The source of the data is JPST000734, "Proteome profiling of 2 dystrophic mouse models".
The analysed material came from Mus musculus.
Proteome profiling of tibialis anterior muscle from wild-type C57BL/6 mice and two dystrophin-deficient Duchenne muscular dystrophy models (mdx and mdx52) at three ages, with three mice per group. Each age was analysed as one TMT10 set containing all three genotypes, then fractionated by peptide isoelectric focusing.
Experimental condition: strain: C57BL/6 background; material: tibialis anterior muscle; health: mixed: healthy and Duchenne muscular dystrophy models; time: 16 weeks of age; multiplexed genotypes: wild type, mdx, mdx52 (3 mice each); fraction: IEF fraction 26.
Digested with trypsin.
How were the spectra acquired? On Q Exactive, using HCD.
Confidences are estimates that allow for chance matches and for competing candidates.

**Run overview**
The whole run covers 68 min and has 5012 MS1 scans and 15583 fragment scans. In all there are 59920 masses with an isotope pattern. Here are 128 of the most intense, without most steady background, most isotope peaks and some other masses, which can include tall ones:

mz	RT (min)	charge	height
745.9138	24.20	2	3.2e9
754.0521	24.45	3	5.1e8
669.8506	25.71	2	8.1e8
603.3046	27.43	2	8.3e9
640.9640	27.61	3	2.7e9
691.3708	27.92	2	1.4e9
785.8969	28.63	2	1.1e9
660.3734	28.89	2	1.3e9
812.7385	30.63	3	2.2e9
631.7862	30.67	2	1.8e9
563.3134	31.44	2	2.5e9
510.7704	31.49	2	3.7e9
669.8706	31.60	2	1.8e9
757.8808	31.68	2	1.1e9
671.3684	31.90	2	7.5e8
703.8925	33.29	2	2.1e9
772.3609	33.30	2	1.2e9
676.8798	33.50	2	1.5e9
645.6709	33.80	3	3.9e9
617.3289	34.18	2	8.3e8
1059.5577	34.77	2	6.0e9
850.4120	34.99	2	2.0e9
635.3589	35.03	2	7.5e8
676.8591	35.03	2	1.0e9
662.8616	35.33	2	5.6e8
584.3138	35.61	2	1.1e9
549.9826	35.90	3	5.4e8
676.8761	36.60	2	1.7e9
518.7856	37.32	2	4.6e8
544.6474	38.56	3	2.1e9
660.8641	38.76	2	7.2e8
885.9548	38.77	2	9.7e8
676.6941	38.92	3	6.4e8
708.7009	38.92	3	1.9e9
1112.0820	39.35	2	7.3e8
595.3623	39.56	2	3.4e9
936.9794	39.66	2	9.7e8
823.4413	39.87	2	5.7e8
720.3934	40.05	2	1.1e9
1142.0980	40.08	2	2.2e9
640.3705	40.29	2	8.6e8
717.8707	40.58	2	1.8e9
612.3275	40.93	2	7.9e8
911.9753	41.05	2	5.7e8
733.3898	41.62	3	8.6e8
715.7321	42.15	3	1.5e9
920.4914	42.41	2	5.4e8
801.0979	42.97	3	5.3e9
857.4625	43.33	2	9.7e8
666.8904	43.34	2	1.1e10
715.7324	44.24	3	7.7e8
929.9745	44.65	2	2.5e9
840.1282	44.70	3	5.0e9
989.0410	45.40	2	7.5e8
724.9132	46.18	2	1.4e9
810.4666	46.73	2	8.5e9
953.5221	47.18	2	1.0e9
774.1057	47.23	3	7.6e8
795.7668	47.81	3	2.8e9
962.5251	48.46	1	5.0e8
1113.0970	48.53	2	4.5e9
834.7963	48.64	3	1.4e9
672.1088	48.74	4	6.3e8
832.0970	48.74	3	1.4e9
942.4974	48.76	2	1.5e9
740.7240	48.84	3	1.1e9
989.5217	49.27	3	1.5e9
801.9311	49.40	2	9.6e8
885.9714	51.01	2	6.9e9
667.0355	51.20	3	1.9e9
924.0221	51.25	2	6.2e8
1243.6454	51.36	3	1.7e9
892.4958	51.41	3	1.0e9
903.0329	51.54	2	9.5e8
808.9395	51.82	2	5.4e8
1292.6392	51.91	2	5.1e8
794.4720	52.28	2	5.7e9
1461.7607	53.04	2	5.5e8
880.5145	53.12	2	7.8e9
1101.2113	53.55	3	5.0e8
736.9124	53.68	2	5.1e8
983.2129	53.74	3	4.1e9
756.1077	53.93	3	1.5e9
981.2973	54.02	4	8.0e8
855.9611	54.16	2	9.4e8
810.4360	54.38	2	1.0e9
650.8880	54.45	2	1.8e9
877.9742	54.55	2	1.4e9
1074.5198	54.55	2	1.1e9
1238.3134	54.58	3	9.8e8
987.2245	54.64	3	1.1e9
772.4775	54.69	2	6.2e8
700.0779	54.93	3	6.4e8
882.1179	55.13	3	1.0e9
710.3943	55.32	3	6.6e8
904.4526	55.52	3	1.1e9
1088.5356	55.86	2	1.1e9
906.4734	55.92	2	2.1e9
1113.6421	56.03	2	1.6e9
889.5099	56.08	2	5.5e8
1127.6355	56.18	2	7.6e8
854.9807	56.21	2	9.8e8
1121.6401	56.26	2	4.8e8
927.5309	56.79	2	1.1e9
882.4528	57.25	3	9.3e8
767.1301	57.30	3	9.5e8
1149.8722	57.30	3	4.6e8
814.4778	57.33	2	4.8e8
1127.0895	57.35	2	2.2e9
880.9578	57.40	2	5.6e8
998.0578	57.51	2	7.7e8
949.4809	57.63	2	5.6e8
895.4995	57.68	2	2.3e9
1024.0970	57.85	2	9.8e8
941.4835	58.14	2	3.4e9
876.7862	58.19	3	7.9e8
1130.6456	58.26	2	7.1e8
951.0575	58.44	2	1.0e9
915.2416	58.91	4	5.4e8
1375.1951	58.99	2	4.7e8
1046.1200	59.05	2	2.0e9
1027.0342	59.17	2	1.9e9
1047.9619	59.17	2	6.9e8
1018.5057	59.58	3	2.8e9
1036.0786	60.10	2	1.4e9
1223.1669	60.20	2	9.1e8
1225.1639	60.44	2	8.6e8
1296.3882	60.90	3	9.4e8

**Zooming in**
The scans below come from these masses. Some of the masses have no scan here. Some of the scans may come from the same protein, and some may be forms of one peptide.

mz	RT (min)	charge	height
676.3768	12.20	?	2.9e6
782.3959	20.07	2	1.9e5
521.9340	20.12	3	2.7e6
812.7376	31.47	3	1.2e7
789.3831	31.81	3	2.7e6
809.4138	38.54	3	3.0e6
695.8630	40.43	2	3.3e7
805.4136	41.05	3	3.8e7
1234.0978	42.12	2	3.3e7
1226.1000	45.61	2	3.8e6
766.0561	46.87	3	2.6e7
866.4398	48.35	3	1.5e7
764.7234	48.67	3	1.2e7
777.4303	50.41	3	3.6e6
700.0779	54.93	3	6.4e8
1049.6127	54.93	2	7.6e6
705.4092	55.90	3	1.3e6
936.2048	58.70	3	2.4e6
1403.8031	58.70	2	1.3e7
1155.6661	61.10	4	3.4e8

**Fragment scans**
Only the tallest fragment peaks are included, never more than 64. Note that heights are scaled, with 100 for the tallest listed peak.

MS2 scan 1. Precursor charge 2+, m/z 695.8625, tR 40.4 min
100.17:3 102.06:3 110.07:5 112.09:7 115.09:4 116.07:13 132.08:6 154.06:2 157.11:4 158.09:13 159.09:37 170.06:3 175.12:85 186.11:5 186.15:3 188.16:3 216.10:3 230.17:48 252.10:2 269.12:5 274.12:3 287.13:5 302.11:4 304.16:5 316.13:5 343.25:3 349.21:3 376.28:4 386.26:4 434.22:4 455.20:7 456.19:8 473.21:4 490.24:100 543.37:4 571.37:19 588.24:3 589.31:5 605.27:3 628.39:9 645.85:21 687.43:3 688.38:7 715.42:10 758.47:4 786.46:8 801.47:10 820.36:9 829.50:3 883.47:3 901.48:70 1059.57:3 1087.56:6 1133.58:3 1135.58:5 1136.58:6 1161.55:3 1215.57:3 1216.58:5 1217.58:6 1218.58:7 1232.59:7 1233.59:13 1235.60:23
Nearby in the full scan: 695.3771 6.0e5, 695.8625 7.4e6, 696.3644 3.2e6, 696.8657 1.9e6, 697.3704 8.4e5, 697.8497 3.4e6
Suggested sequence: [+229.1629]-LK[+100.0160]GSADWER
Reliability: strong
Peak assignments: y(3) 490.24, y(1) 175.12, b(6) 901.48, intact tag 230.17, immonium W 159.09, b(2) 571.37, y(1)-17 158.09, b(4) 715.42, y(7) 820.36, b(3) 628.39, b(5) 786.46, immonium R-17 112.09, b(7) 1087.56, y(2) 304.16, internal-WE 316.13, y(2)-17 287.13, a(2) 543.37, y(3)-17 473.21, internal-DW 302.11, a(5) 758.47, y(1)-18 157.11, a(4) 687.43, internal-DW-28 274.12, b(6)-18 883.47, a(7) 1059.57, y(4)-17 588.24, b(4)-18^2+ 349.21, b(1) 343.25, immonium E 102.06, y(4) 605.27

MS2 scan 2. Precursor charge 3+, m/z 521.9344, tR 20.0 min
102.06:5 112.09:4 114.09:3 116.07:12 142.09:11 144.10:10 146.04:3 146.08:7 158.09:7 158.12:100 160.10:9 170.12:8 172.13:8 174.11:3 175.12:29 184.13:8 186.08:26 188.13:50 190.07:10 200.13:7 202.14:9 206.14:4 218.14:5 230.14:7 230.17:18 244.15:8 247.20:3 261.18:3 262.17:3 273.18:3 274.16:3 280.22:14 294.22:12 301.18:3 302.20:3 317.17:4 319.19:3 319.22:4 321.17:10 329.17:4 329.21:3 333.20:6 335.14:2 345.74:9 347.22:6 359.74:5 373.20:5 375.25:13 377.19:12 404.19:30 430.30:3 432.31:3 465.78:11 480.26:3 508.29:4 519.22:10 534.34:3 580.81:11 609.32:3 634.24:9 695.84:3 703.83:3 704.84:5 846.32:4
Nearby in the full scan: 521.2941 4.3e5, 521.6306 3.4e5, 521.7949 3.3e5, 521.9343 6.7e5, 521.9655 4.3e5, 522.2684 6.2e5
Suggested sequence: [+229.1629]-K[+229.1629]MPDDDGGDR
Reliability: very strong
Peak assignments: y(4) 404.19, y(1) 175.12, intact tag 230.17, b(1)^2+ 294.22, b(6)^2+ 580.81, b(4)^2+ 465.78, y(5) 519.22, y(6) 634.24, y(1)-17 158.09, b(2)^2+ 359.74, y(8) 846.32, immonium R-17 112.09, b(7)^2+ 609.32

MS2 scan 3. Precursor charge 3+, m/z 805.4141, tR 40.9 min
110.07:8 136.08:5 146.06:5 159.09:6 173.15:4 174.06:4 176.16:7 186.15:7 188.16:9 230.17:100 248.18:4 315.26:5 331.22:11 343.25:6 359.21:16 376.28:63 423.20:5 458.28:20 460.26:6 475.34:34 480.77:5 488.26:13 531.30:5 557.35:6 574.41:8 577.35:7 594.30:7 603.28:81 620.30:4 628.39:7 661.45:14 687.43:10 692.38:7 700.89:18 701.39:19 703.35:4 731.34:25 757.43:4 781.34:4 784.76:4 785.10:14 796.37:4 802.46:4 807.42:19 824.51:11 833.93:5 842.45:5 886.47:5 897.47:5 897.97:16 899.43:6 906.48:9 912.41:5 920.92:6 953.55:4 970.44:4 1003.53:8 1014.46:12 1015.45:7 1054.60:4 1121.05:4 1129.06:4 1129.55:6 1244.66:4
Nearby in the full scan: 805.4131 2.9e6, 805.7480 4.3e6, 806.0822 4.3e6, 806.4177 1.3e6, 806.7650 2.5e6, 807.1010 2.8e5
Suggested sequence: [+229.1629]-EEDQPADRW[+3.9949]TEYSVVK[+229.1629]
Reliability: strong
Peak assignments: intact tag 230.17, b(3) 603.28, y(1) 376.28, y(2) 475.34, b(4) 731.34, y(9)^2+ isotope 701.39, y(9)^2+ 700.89, b(1) 359.21, y(13)-17^2+ 897.97, y(4) 661.45, b(2) 488.26, b(7) 1014.46, y(5) 824.51, a(1) 331.22, y(13)^2+ 906.48, y(3) 574.41, y(9)-17^2+ 692.38, immonium W 159.09, b(6) 899.43, a(2) 460.26, b(13)^2+ 920.92, y(13)-18^2+ 897.47, y(12)^2+ 842.45, immonium Y 136.08, b(13)-17^2+ 912.41, y(12)-17^2+ 833.93, y(6) 953.55, a(4) 703.35, y(7) 1054.60, y(8) 1244.66, b(14)^2+ 970.44

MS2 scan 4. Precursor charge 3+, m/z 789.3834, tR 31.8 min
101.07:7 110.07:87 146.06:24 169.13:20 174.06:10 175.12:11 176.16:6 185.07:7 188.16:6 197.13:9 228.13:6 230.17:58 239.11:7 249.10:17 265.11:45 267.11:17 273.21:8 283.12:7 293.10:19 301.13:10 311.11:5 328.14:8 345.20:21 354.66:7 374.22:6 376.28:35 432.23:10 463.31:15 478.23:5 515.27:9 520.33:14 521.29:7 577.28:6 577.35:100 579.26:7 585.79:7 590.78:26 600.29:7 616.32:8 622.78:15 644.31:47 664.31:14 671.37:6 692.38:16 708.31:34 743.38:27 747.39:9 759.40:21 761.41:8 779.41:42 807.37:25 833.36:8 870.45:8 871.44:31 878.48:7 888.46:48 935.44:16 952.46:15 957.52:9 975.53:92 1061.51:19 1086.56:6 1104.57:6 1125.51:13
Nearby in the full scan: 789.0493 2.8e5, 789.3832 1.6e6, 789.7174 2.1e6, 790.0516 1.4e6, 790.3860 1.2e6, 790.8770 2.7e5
Suggested sequence: [+229.1629]-DSM[+15.9949]EVQW[+3.9949]HEPVSDGGSK[+229.1629]
Reliability: strong
Peak assignments: y(4) 577.35, y(8) 975.53, immonium H 110.07, intact tag 230.17, b(4)-64 644.31, y(6) 779.41, y(1) 376.28, b(4) 708.31, b(6)-64 871.44, b(5)-64 743.38, b(5) 807.37, b(1) 345.20, internal-PV-28 169.13, b(7)-64 1061.51, internal-HE 267.11, internal-HE-18 249.10, b(6) 935.44, y(5) 692.38, b(8)-18^2+ 622.78, y(2) 463.31, y(3) 520.33, b(7) 1125.51, b(2) 432.23, b(3)-64 515.27, internal-PV 197.13, y(8)-18 957.52, internal-W[+3.9949]H 328.14, internal-HE-28 239.11, immonium Q 101.07, y(7) 878.48, b(3) 579.26, internal-VQ 228.13, y(9)-18 1086.56, y(9) 1104.57

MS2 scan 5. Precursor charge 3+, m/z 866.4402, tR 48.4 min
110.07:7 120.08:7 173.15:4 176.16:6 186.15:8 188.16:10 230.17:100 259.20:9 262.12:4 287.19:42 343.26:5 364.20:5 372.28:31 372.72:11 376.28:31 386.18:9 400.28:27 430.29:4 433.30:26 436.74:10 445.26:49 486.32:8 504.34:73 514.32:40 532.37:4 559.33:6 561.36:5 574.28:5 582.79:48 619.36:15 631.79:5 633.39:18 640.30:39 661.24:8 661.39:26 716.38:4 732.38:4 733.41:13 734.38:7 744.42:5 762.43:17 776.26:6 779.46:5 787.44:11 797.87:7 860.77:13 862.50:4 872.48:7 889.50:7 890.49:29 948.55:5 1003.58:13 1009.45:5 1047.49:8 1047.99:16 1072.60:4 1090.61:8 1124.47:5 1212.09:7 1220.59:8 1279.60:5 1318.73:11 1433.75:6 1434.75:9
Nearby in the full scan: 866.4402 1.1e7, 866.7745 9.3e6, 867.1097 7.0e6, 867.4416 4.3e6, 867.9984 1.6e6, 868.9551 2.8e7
Suggested sequence: [+229.1629]-GINFTQLSIDN[+0.9840]C[+57.0215]DRNDAGK[+229.1629]
Reliability: very strong
Peak assignments: intact tag 230.17, y(3) 504.34, y(6)^2+ 445.26, y(8)^2+ 582.79, b(1) 287.19, b(3) 514.32, y(9)^2+ 640.30, a(2) 372.28, y(1) 376.28, b(6) 890.49, b(2) 400.28, y(2) 433.30, b(4) 661.39, a(4) 633.39, b(5) 762.43, b(16)^2+ isotope 1047.99, y(4) 619.36, y(5) 733.41, precursor-17^3+ 860.77, b(7) 1003.58, b(10) 1318.73, y(6)-17^2+ 436.74, b(11) isotope 1434.75, a(1) 259.20, internal-DRN 386.18, b(8) 1090.61, a(3) 486.32, b(16)^2+ 1047.49, y(12)^2+ 797.87, immonium F 120.08, y(6) 889.50, b(6)-18 872.48, b(11) 1433.75, b(5)-18 744.42, y(9) 1279.60, y(8)-17^2+ 574.28, y(9)-17^2+ 631.79, b(8)-18 1072.60, y(5)-17 716.38, internal-NF 262.12, a(6) 862.50

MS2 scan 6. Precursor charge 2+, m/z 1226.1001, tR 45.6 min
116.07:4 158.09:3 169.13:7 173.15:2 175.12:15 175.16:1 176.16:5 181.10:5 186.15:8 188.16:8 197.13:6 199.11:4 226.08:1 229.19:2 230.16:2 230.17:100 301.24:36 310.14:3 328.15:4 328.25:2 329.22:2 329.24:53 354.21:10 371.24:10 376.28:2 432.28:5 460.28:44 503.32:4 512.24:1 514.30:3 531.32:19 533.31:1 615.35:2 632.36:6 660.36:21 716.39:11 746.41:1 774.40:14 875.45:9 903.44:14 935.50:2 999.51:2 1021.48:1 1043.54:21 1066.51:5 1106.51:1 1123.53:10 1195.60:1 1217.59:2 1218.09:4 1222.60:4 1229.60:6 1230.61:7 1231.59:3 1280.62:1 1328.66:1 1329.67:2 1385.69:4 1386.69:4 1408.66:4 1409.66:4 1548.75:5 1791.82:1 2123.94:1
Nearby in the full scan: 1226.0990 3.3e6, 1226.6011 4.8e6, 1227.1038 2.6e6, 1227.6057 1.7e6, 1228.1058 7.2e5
Suggested sequence: [+229.1629]-VMAENEYGVGEPTETTE[+14.0157]PVR
Reliability: strong
Peak assignments: intact tag 230.17, b(1) 329.24, b(2) 460.28, a(1) 301.24, y(9) 1043.54, b(4) 660.36, b(3) 531.32, y(1) 175.12, b(6) 903.44, b(5) 774.40, y(6) 716.39, y(3)-17 354.21, b(8) 1123.53, y(3) 371.24, a(6) 875.45, internal-PV-28 169.13, y(11) isotope 1230.61, y(11) 1229.60, internal-PV 197.13, a(4) 632.36, internal-PT-18 181.10, y(14) 1548.75, a(2) 432.28, b(7) 1066.51, y(13) isotope 1386.69, y(13) 1385.69, b(11) isotope 1409.66, b(11) 1408.66, a(3) 503.32, b(9) 1222.60, internal-PT 199.11, internal-EPT 328.15, precursor-17^2+ isotope 1218.09, internal-EPT-18 310.14, y(4) 514.30, y(1)-17 158.09, y(5) 615.35, precursor-17^2+ 1217.59, y(12) isotope 1329.67, b(8)-17 1106.51, a(5) 746.41, y(12) 1328.66

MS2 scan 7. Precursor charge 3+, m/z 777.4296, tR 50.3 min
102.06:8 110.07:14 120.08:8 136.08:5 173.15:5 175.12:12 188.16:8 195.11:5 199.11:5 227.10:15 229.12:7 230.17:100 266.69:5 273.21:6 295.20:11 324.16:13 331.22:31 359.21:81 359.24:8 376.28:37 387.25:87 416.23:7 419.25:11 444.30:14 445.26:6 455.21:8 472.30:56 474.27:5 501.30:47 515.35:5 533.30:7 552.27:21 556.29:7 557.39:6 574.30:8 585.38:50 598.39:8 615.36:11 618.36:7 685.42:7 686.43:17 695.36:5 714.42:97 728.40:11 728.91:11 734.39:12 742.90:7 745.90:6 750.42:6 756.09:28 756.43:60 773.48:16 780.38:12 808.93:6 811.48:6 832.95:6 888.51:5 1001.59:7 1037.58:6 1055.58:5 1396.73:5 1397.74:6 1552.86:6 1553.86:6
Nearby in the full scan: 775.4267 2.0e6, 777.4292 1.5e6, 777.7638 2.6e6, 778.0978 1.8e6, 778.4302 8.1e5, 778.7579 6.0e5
Suggested sequence: [+229.1629]-EILEPPEIDLDASM[+15.9949]RK[+229.1629]
Reliability: very strong
Peak assignments: intact tag 230.17, b(4) 714.42, y(5)-64^2+ 387.25, b(1) 359.21, precursor-64^3+ isotope 756.43, b(2) 472.30, b(3) 585.38, y(7)-64^2+ 501.30, y(1) 376.28, a(1) 331.22, precursor-64^3+ 756.09, internal-PPEID 552.27, a(4) 686.43, y(5)-64 773.48, a(2) 444.30, internal-EPP 324.16, y(5)^2+ 419.25, immonium E 102.06, internal-PEID 455.21, y(7)-64 1001.59, y(7)^2+ 533.30, y(12)-64 isotope 1553.86, y(12)^2+ 808.93, b(5) 811.48, a(3) 557.39, y(12)-64 1552.86, y(2)^2+ 266.69, y(6)-64 888.51, y(2)-17 515.35

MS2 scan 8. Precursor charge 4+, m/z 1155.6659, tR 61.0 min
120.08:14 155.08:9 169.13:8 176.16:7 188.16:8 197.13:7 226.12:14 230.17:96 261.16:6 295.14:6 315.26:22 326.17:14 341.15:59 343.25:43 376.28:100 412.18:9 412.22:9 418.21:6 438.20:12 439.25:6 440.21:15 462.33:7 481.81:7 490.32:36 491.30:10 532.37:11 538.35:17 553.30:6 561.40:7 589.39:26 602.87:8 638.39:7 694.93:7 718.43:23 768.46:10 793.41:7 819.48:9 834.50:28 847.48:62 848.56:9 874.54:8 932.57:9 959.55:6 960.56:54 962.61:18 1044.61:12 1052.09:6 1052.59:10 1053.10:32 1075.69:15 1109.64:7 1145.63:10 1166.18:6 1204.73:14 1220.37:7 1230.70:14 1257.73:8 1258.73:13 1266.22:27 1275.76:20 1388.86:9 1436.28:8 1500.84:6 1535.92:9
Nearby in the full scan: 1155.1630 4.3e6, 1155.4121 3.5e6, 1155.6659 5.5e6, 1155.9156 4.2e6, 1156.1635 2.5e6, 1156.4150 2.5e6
Suggested sequence: [+229.1629]-LFVEEIPVEIIRPPQDILEAPGADVIFLAELNK[+229.1629]DK[+229.1629] as its M+1 isotope
Reliability: very strong
Peak assignments: y(1) 376.28, intact tag 230.17, b(5) 847.48, internal-PQD 341.15, b(6) 960.56, b(1) 343.25, b(2) 490.32, b(16)^2+ 1053.10, b(12)^2+ 834.50, b(20)^2+ 1266.22, b(3) 589.39, b(4) 718.43, a(1) 315.26, y(7) 1275.76, y(4) 962.61, y(5)^2+ 538.35, y(5) 1075.69, internal-PGADV 440.21, internal-PQ 226.12, immonium F 120.08, b(19)^2+ 1230.70, y(6) 1204.73, internal-PVE 326.17, y(7)-17 1258.73, internal-PPQD 438.20, y(15)^2+ 1044.61, y(2) 491.30, y(9)^2+ 768.46, internal-PG 155.08, a(5) 819.48, y(9) 1535.92, y(8) 1388.86, a(6) 932.57, y(3) 848.56, internal-PV-28 169.13, y(19)^2+ 1257.73, b(24)^2+ 1436.28, y(11)^2+ 874.54, y(6)^2+ 602.87, y(7)^2+ 638.39, internal-PV 197.13, y(8)^2+ 694.93, y(29)^3+ 1220.37, y(4)^2+ 481.81, b(17)^2+ 1109.64, a(3) 561.40, a(2) 462.33, internal-EIPV 439.25, b(18)^2+ 1166.18, internal-IF 261.16, internal-PGADVI 553.30

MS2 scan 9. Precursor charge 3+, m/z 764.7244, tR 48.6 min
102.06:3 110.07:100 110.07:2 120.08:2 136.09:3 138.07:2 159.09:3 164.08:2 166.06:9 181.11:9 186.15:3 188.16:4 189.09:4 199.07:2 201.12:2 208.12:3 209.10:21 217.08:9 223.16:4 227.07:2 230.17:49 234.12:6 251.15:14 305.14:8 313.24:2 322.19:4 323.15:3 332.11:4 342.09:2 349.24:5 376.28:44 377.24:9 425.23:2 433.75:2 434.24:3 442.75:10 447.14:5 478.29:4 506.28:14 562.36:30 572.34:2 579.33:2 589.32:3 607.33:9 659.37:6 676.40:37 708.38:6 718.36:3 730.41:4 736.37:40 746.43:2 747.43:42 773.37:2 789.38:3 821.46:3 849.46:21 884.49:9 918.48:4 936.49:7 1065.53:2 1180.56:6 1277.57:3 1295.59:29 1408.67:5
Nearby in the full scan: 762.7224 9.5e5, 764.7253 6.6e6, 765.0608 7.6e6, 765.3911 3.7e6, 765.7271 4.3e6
Suggested sequence: [+229.1629]-FETEISEDDIHANWK[+229.1629]
Reliability: very strong
Peak assignments: immonium H 110.07, intact tag 230.17, y(1) 376.28, y(4) 747.43, b(4) 736.37, y(3) 676.40, y(2) 562.36, b(9) 1295.59, internal-HA 209.10, b(5) 849.46, internal-IH 251.15, b(2) 506.28, y(5)^2+ 442.75, b(3) 607.33, internal-HA-28 181.11, b(1) 377.24, internal-SE 217.08, y(5) 884.49, b(6) 936.49, a(4) 708.38, y(3)-17 659.37, b(8) 1180.56, b(10) 1408.67, a(1) 349.24, internal-SEDD 447.14, internal-IHA 322.19, internal-SE-28 189.09, b(6)-18 918.48, internal-SED 332.11, a(2) 478.29, y(4)-17 730.41, internal-IH-28 223.16, internal-HAN 323.15, a(5) 821.46, b(4)-18 718.36, b(9)-18 1277.57, y(5)-17^2+ 434.24, immonium E 102.06, immonium W 159.09, b(3)-18 589.32, immonium F 120.08, b(11)^2+ 773.37, b(7) 1065.53, internal-SE-18 199.07, a(3) 579.33, internal-IS 201.12

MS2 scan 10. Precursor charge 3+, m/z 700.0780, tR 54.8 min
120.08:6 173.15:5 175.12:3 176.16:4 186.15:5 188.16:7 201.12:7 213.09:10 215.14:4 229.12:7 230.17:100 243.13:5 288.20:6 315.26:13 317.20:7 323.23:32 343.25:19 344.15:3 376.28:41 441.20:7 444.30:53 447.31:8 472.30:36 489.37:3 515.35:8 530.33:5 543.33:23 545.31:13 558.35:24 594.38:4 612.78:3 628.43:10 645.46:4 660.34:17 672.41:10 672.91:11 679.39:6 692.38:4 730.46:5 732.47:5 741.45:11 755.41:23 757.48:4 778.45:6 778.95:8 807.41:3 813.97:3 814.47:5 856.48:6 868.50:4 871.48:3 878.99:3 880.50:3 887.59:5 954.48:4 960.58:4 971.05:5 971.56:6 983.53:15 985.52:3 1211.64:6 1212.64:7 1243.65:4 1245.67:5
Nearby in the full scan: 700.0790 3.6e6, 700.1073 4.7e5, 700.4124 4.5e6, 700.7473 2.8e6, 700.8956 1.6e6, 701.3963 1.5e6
Suggested sequence: [+229.1629]-LEAPDIDLDLELRK[+229.1629]
Reliability: very strong
Peak assignments: intact tag 230.17, y(5)^2+ 444.30, y(1) 376.28, b(2) 472.30, y(3)^2+ 323.23, y(7)^2+ 558.35, b(5) 755.41, b(3) 543.33, b(1) 343.25, b(7) 983.53, a(1) 315.26, y(9)^2+ isotope 672.91, y(3)-17 628.43, y(9)^2+ 672.41, internal-PD 213.09, y(11)^2+ isotope 778.95, internal-DI-28 201.12, internal-DI 229.12, b(9) isotope 1212.64, internal-PDID 441.20, y(11)^2+ 778.45, b(9) 1211.64, y(12)^2+ isotope 814.47, y(5) 887.59, internal-LE 243.13, y(4)-17 757.48, b(6) 868.50, internal-LE-28 215.14, y(3) 645.46, internal-DID 344.15, y(12)^2+ 813.97

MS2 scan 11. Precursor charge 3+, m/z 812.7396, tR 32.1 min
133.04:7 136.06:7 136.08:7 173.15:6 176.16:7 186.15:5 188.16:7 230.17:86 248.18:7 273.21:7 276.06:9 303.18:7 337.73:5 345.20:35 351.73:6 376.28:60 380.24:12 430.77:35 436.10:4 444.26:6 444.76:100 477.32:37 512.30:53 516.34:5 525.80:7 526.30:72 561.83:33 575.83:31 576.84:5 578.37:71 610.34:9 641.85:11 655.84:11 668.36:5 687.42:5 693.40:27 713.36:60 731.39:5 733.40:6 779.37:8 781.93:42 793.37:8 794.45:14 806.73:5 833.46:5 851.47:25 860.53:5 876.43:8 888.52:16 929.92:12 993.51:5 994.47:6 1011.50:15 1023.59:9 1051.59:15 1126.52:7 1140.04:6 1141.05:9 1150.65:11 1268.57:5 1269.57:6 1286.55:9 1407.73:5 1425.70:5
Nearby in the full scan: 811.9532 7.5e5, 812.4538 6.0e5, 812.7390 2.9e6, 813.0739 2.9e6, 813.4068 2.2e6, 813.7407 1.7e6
Suggested sequence: [+229.1629]-DK[+229.1629]GEYVC[+57.0215]DC[+57.0215]GTDTTK[+229.1629]
Reliability: very strong
Peak assignments: b(4)^2+ 444.76, intact tag 230.17, b(5)^2+ 526.30, y(3) 578.37, b(8)^2+ 713.36, y(1) 376.28, y(2) 477.32, b(1) 345.20, b(6)^2+ 575.83, y(4) 693.40, y(6) 851.47, b(4) 888.52, y(7) 1011.50, b(5) 1051.59, y(5) 794.45, b(12)^2+ 929.92, b(3)^2+ 380.24, b(7)^2+ 655.84, b(6) 1150.65, y(9) 1286.55, a(5) 1023.59, internal-C[+57.0215]D 276.06, b(9)^2+ 793.37, y(8) 1126.52, immonium C(cam) 133.04, immonium Y 136.08, b(2)^2+ 351.73, y(7)-17 994.47, a(4) 860.53, precursor-18^3+ 806.73, b(8) 1425.70, y(6)-18 833.46, internal-C[+57.0215]DC[+57.0215] 436.10

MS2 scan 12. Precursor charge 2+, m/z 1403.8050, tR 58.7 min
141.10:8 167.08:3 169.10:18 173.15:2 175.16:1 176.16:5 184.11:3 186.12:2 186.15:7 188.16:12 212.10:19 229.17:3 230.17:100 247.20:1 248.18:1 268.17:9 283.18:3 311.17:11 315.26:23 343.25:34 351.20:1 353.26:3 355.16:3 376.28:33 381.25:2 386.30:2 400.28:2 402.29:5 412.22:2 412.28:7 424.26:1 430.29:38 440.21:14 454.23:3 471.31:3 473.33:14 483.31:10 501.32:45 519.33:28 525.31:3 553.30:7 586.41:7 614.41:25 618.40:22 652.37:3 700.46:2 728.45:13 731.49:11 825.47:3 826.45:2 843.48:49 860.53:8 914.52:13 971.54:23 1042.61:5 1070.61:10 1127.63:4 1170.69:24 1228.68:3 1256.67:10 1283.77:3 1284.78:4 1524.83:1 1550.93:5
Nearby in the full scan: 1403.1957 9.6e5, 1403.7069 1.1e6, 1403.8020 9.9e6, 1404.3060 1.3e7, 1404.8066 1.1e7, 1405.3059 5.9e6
Suggested sequence: [+229.1629]-ISAINDAGVGEPAVIPNVEIVE[+14.0157]K[+229.1629]
Reliability: strong
Peak assignments: intact tag 230.17, b(6) 843.48, b(3) 501.32, b(2) 430.29, b(1) 343.25, y(1) 376.28, y(2) 519.33, b(4) 614.41, y(8) 1170.69, a(1) 315.26, b(8) 971.54, y(3) 618.40, internal-PN 212.10, internal-PA 169.10, a(3) 473.33, internal-PNVE 440.21, b(5) 728.45, b(7) 914.52, internal-PNV 311.17, y(4) 731.49, b(3)-18 483.31, b(9) 1070.61, b(11) 1256.67, internal-PAV 268.17, internal-PA-28 141.10, y(5) 860.53, internal-PNVEI 553.30, b(2)-18 412.28, a(4) 586.41, y(12) 1550.93, a(2) 402.29, a(9) 1042.61, y(9) isotope 1284.78, b(10) 1127.63, y(9) 1283.77, b(6)-18 825.47, internal-GEPA 355.16, a(11) 1228.68, internal-PN-28 184.11, internal-PNVEIV 652.37, a(5) 700.46, b(6)-17 826.45, internal-PAVI 381.25, internal-VIPN 424.26

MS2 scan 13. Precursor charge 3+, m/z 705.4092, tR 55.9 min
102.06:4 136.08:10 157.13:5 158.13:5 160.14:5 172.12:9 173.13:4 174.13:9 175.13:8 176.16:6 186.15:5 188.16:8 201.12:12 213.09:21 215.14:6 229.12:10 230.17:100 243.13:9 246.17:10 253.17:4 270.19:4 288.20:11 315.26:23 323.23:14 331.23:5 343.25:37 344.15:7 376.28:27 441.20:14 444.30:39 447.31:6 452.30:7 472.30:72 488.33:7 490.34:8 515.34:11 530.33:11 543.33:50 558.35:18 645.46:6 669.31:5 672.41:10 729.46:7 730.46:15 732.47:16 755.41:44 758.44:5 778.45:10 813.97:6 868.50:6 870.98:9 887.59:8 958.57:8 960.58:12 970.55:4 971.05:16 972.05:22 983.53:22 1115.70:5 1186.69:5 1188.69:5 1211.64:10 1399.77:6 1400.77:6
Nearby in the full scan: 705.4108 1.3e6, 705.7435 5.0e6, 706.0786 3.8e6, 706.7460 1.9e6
Suggested sequence: unidentified

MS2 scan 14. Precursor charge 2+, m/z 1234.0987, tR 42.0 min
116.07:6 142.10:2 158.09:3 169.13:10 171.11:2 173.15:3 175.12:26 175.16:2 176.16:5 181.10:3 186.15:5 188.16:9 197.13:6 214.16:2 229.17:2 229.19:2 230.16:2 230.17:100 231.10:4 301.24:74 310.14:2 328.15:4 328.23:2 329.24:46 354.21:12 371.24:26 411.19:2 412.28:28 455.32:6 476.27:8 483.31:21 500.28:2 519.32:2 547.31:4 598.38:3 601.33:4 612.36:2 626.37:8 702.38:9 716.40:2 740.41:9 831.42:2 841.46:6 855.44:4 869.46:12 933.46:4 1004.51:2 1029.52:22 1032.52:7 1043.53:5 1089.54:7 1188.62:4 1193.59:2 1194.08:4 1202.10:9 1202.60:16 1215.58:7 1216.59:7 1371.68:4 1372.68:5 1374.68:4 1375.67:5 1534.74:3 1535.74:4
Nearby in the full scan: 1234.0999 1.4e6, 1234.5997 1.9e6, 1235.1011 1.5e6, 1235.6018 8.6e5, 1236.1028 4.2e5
Suggested sequence: [+229.1629]-VM[+15.9949]AENE[+14.0157]YGVGEPTETTEPVR
Reliability: weak
Other candidates: [+229.1629]-VM[+15.9949]AE[+14.0157]NEYGVGEPTETTEPVR (weak)
Too few site-determining ions to place the modification firmly.
Peak assignments, assuming the first: intact tag 230.17, a(1) 301.24, b(1) 329.24, b(2)-64 412.28, y(1) 175.12, y(3) 371.24, y(9) 1029.52, b(3)-64 483.31, precursor-64^2+ isotope 1202.60, b(6)-64 869.46, y(3)-17 354.21, internal-PV-28 169.13, precursor-64^2+ 1202.10, y(6) 702.38, b(2) 476.27, b(7)-64 1032.52, y(11) isotope 1216.59, b(8)-64 1089.54, y(11) 1215.58, internal-PV 197.13, b(11)-64 isotope 1375.67, y(13) isotope 1372.68, b(6) 933.46, y(14) isotope 1535.74, y(13) 1371.68, y(5) 601.33, b(3) 547.31, b(11)-64 1374.68, internal-EPT 328.15, internal-TE 231.10, b(9)-64 1188.62, y(1)-17 158.09, y(14) 1534.74, y(7) 831.42, internal-EPT-18 310.14, y(4) 500.28, a(3) 519.32, b(4)-64 612.36

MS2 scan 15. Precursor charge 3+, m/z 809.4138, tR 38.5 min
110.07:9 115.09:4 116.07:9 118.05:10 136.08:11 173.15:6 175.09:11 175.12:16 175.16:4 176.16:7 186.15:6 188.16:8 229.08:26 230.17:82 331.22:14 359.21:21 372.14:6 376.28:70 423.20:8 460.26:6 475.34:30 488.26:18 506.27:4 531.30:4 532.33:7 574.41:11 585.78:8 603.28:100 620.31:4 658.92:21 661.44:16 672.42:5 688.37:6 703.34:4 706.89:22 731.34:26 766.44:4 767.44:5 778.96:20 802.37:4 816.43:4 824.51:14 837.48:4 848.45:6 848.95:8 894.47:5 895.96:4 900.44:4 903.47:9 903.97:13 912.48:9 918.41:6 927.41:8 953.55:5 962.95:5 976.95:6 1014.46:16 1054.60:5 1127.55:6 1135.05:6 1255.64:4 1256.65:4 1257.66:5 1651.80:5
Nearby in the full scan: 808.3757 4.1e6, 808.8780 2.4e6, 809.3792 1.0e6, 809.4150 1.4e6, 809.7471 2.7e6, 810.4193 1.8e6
Against scan 3, the neutral mass is about 12.00 Da heavier. Shared peaks include that scan's b(7), y(1), y(2), y(3), y(4), y(5), y(6) and y(7). Moved by the same mass, divided by the ion's charge: that scan's y(9)^2+ to 706.89, y(12)^2+ to 848.45, y(13)^2+ to 912.48.
Suggested sequence: [+229.1629]-EEDQPADRW[+15.9949]TEYSVVK[+229.1629]
Reliability: strong
Peak assignments: b(3) 603.28, intact tag 230.17, y(1) 376.28, y(2) 475.34, b(4) 731.34, y(9)^2+ 706.89, b(1) 359.21, b(2) 488.26, b(7) 1014.46, y(4) 661.44, a(1) 331.22, y(5) 824.51, y(13)-17^2+ 903.97, immonium Y 136.08, y(3) 574.41, y(13)^2+ 912.48, y(13)-18^2+ 903.47, b(8)^2+ 585.78, y(12)^2+ isotope 848.95, b(13)-17^2+ 918.41, a(2) 460.26, y(12)^2+ 848.45, y(7) 1054.60, y(6) 953.55, a(4) 703.34

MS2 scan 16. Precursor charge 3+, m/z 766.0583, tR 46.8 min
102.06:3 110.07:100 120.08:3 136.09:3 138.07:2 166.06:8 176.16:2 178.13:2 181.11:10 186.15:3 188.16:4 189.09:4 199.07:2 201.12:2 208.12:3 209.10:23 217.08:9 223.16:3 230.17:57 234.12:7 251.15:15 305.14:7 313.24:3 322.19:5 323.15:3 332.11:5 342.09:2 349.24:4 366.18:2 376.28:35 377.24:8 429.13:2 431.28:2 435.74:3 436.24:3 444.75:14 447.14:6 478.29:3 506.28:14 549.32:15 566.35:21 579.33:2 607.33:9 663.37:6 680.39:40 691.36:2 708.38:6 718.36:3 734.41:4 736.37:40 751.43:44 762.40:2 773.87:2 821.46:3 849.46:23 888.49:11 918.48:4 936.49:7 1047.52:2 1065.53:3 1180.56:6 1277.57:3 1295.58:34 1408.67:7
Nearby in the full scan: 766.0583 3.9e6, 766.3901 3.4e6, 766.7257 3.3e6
Relative to scan 9, the neutral mass is about 4.00 Da heavier. The peaks in common include scan 9's b(4), b(5), b(6), b(7), b(8), b(9), b(10) and y(1). Moved by the same mass, divided by the ion's charge: scan 9's y(2) to 566.35, y(3) to 680.39, y(4) to 751.43, y(5) to 888.49, y(5)^2+ to 444.75.
Suggested sequence: [+229.1629]-FETEISEDDIHANW[+3.9949]K[+229.1629]
Reliability: strong
Peak assignments: immonium H 110.07, intact tag 230.17, y(4) 751.43, y(3) 680.39, b(4) 736.37, y(1) 376.28, b(9) 1295.58, b(5) 849.46, internal-HA 209.10, y(2) 566.35, internal-IH 251.15, y(2)-17 549.32, b(2) 506.28, y(5)^2+ 444.75, y(5) 888.49, internal-HA-28 181.11, b(3) 607.33, internal-SE 217.08, b(1) 377.24, b(6) 936.49, b(10) 1408.67, a(4) 708.38, y(3)-17 663.37, internal-SEDD 447.14, b(8) 1180.56, internal-SED 332.11, internal-IHA 322.19, a(1) 349.24, y(4)-17 734.41, internal-SE-28 189.09, b(6)-18 918.48, internal-IH-28 223.16, a(2) 478.29, b(4)-18 718.36, y(5)-17^2+ 436.24, immonium E 102.06, b(9)-18 1277.57, immonium F 120.08, internal-HAN 323.15, a(5) 821.46, b(7) 1065.53, internal-SE-18 199.07, internal-IS 201.12, internal-DIH 366.18, b(7)-18 1047.52, a(3) 579.33

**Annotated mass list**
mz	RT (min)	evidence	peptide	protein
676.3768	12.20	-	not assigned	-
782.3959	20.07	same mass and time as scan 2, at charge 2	[+229.1629]-K[+229.1629]MPDDDGGDR	Ttn
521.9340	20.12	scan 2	[+229.1629]-K[+229.1629]MPDDDGGDR	Ttn
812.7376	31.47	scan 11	[+229.1629]-DK[+229.1629]GEYVC[+57.0215]DC[+57.0215]GTDTTK[+229.1629]	Ttn
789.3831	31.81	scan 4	[+229.1629]-DSM[+15.9949]EVQW[+3.9949]HEPVSDGGSK[+229.1629]	Ttn
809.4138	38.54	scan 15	[+229.1629]-EEDQPADRW[+15.9949]TEYSVVK[+229.1629]	Ttn
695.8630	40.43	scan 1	[+229.1629]-LK[+100.0160]GSADWER	Ttn
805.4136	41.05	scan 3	[+229.1629]-EEDQPADRW[+3.9949]TEYSVVK[+229.1629]	Ttn
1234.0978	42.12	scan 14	[+229.1629]-VM[+15.9949]AENE[+14.0157]YGVGEPTETTEPVR (site uncertain)	Ttn
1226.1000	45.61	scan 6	[+229.1629]-VMAENEYGVGEPTETTE[+14.0157]PVR	Ttn
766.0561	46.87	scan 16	[+229.1629]-FETEISEDDIHANW[+3.9949]K[+229.1629]	Ttn
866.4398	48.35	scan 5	[+229.1629]-GINFTQLSIDN[+0.9840]C[+57.0215]DRNDAGK[+229.1629]	Ttn
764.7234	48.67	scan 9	[+229.1629]-FETEISEDDIHANWK[+229.1629]	Ttn
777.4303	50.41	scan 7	[+229.1629]-EILEPPEIDLDASM[+15.9949]RK[+229.1629]	Ttn
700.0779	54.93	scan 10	[+229.1629]-LEAPDIDLDLELRK[+229.1629]	Ttn
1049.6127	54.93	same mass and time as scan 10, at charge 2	[+229.1629]-LEAPDIDLDLELRK[+229.1629]	Ttn
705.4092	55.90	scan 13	not assigned	-
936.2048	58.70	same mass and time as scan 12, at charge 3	[+229.1629]-ISAINDAGVGEPAVIPNVEIVE[+14.0157]K[+229.1629]	Ttn
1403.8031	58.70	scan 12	[+229.1629]-ISAINDAGVGEPAVIPNVEIVE[+14.0157]K[+229.1629]	Ttn
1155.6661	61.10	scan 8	[+229.1629]-LFVEEIPVEIIRPPQDILEAPGADVIFLAELNK[+229.1629]DK[+229.1629] as its M+1 isotope	Ttn

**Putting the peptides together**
- Scans 1, 2, 3, 4, 5, 6, 7, 8, 9, 10, 11, 12, 14, 15 and 16: 12 peptides of Titin (Ttn, A2ASS6). These scans cover residues 13516-13530, 13915-13929, 14694-14728, 17722-17731, 19930-19938, 20388-20403, 20628-20643, 22537-22559, 22730-22749, 24144-24160, 24726-24739 and 25863-25881 of its 35213 residues.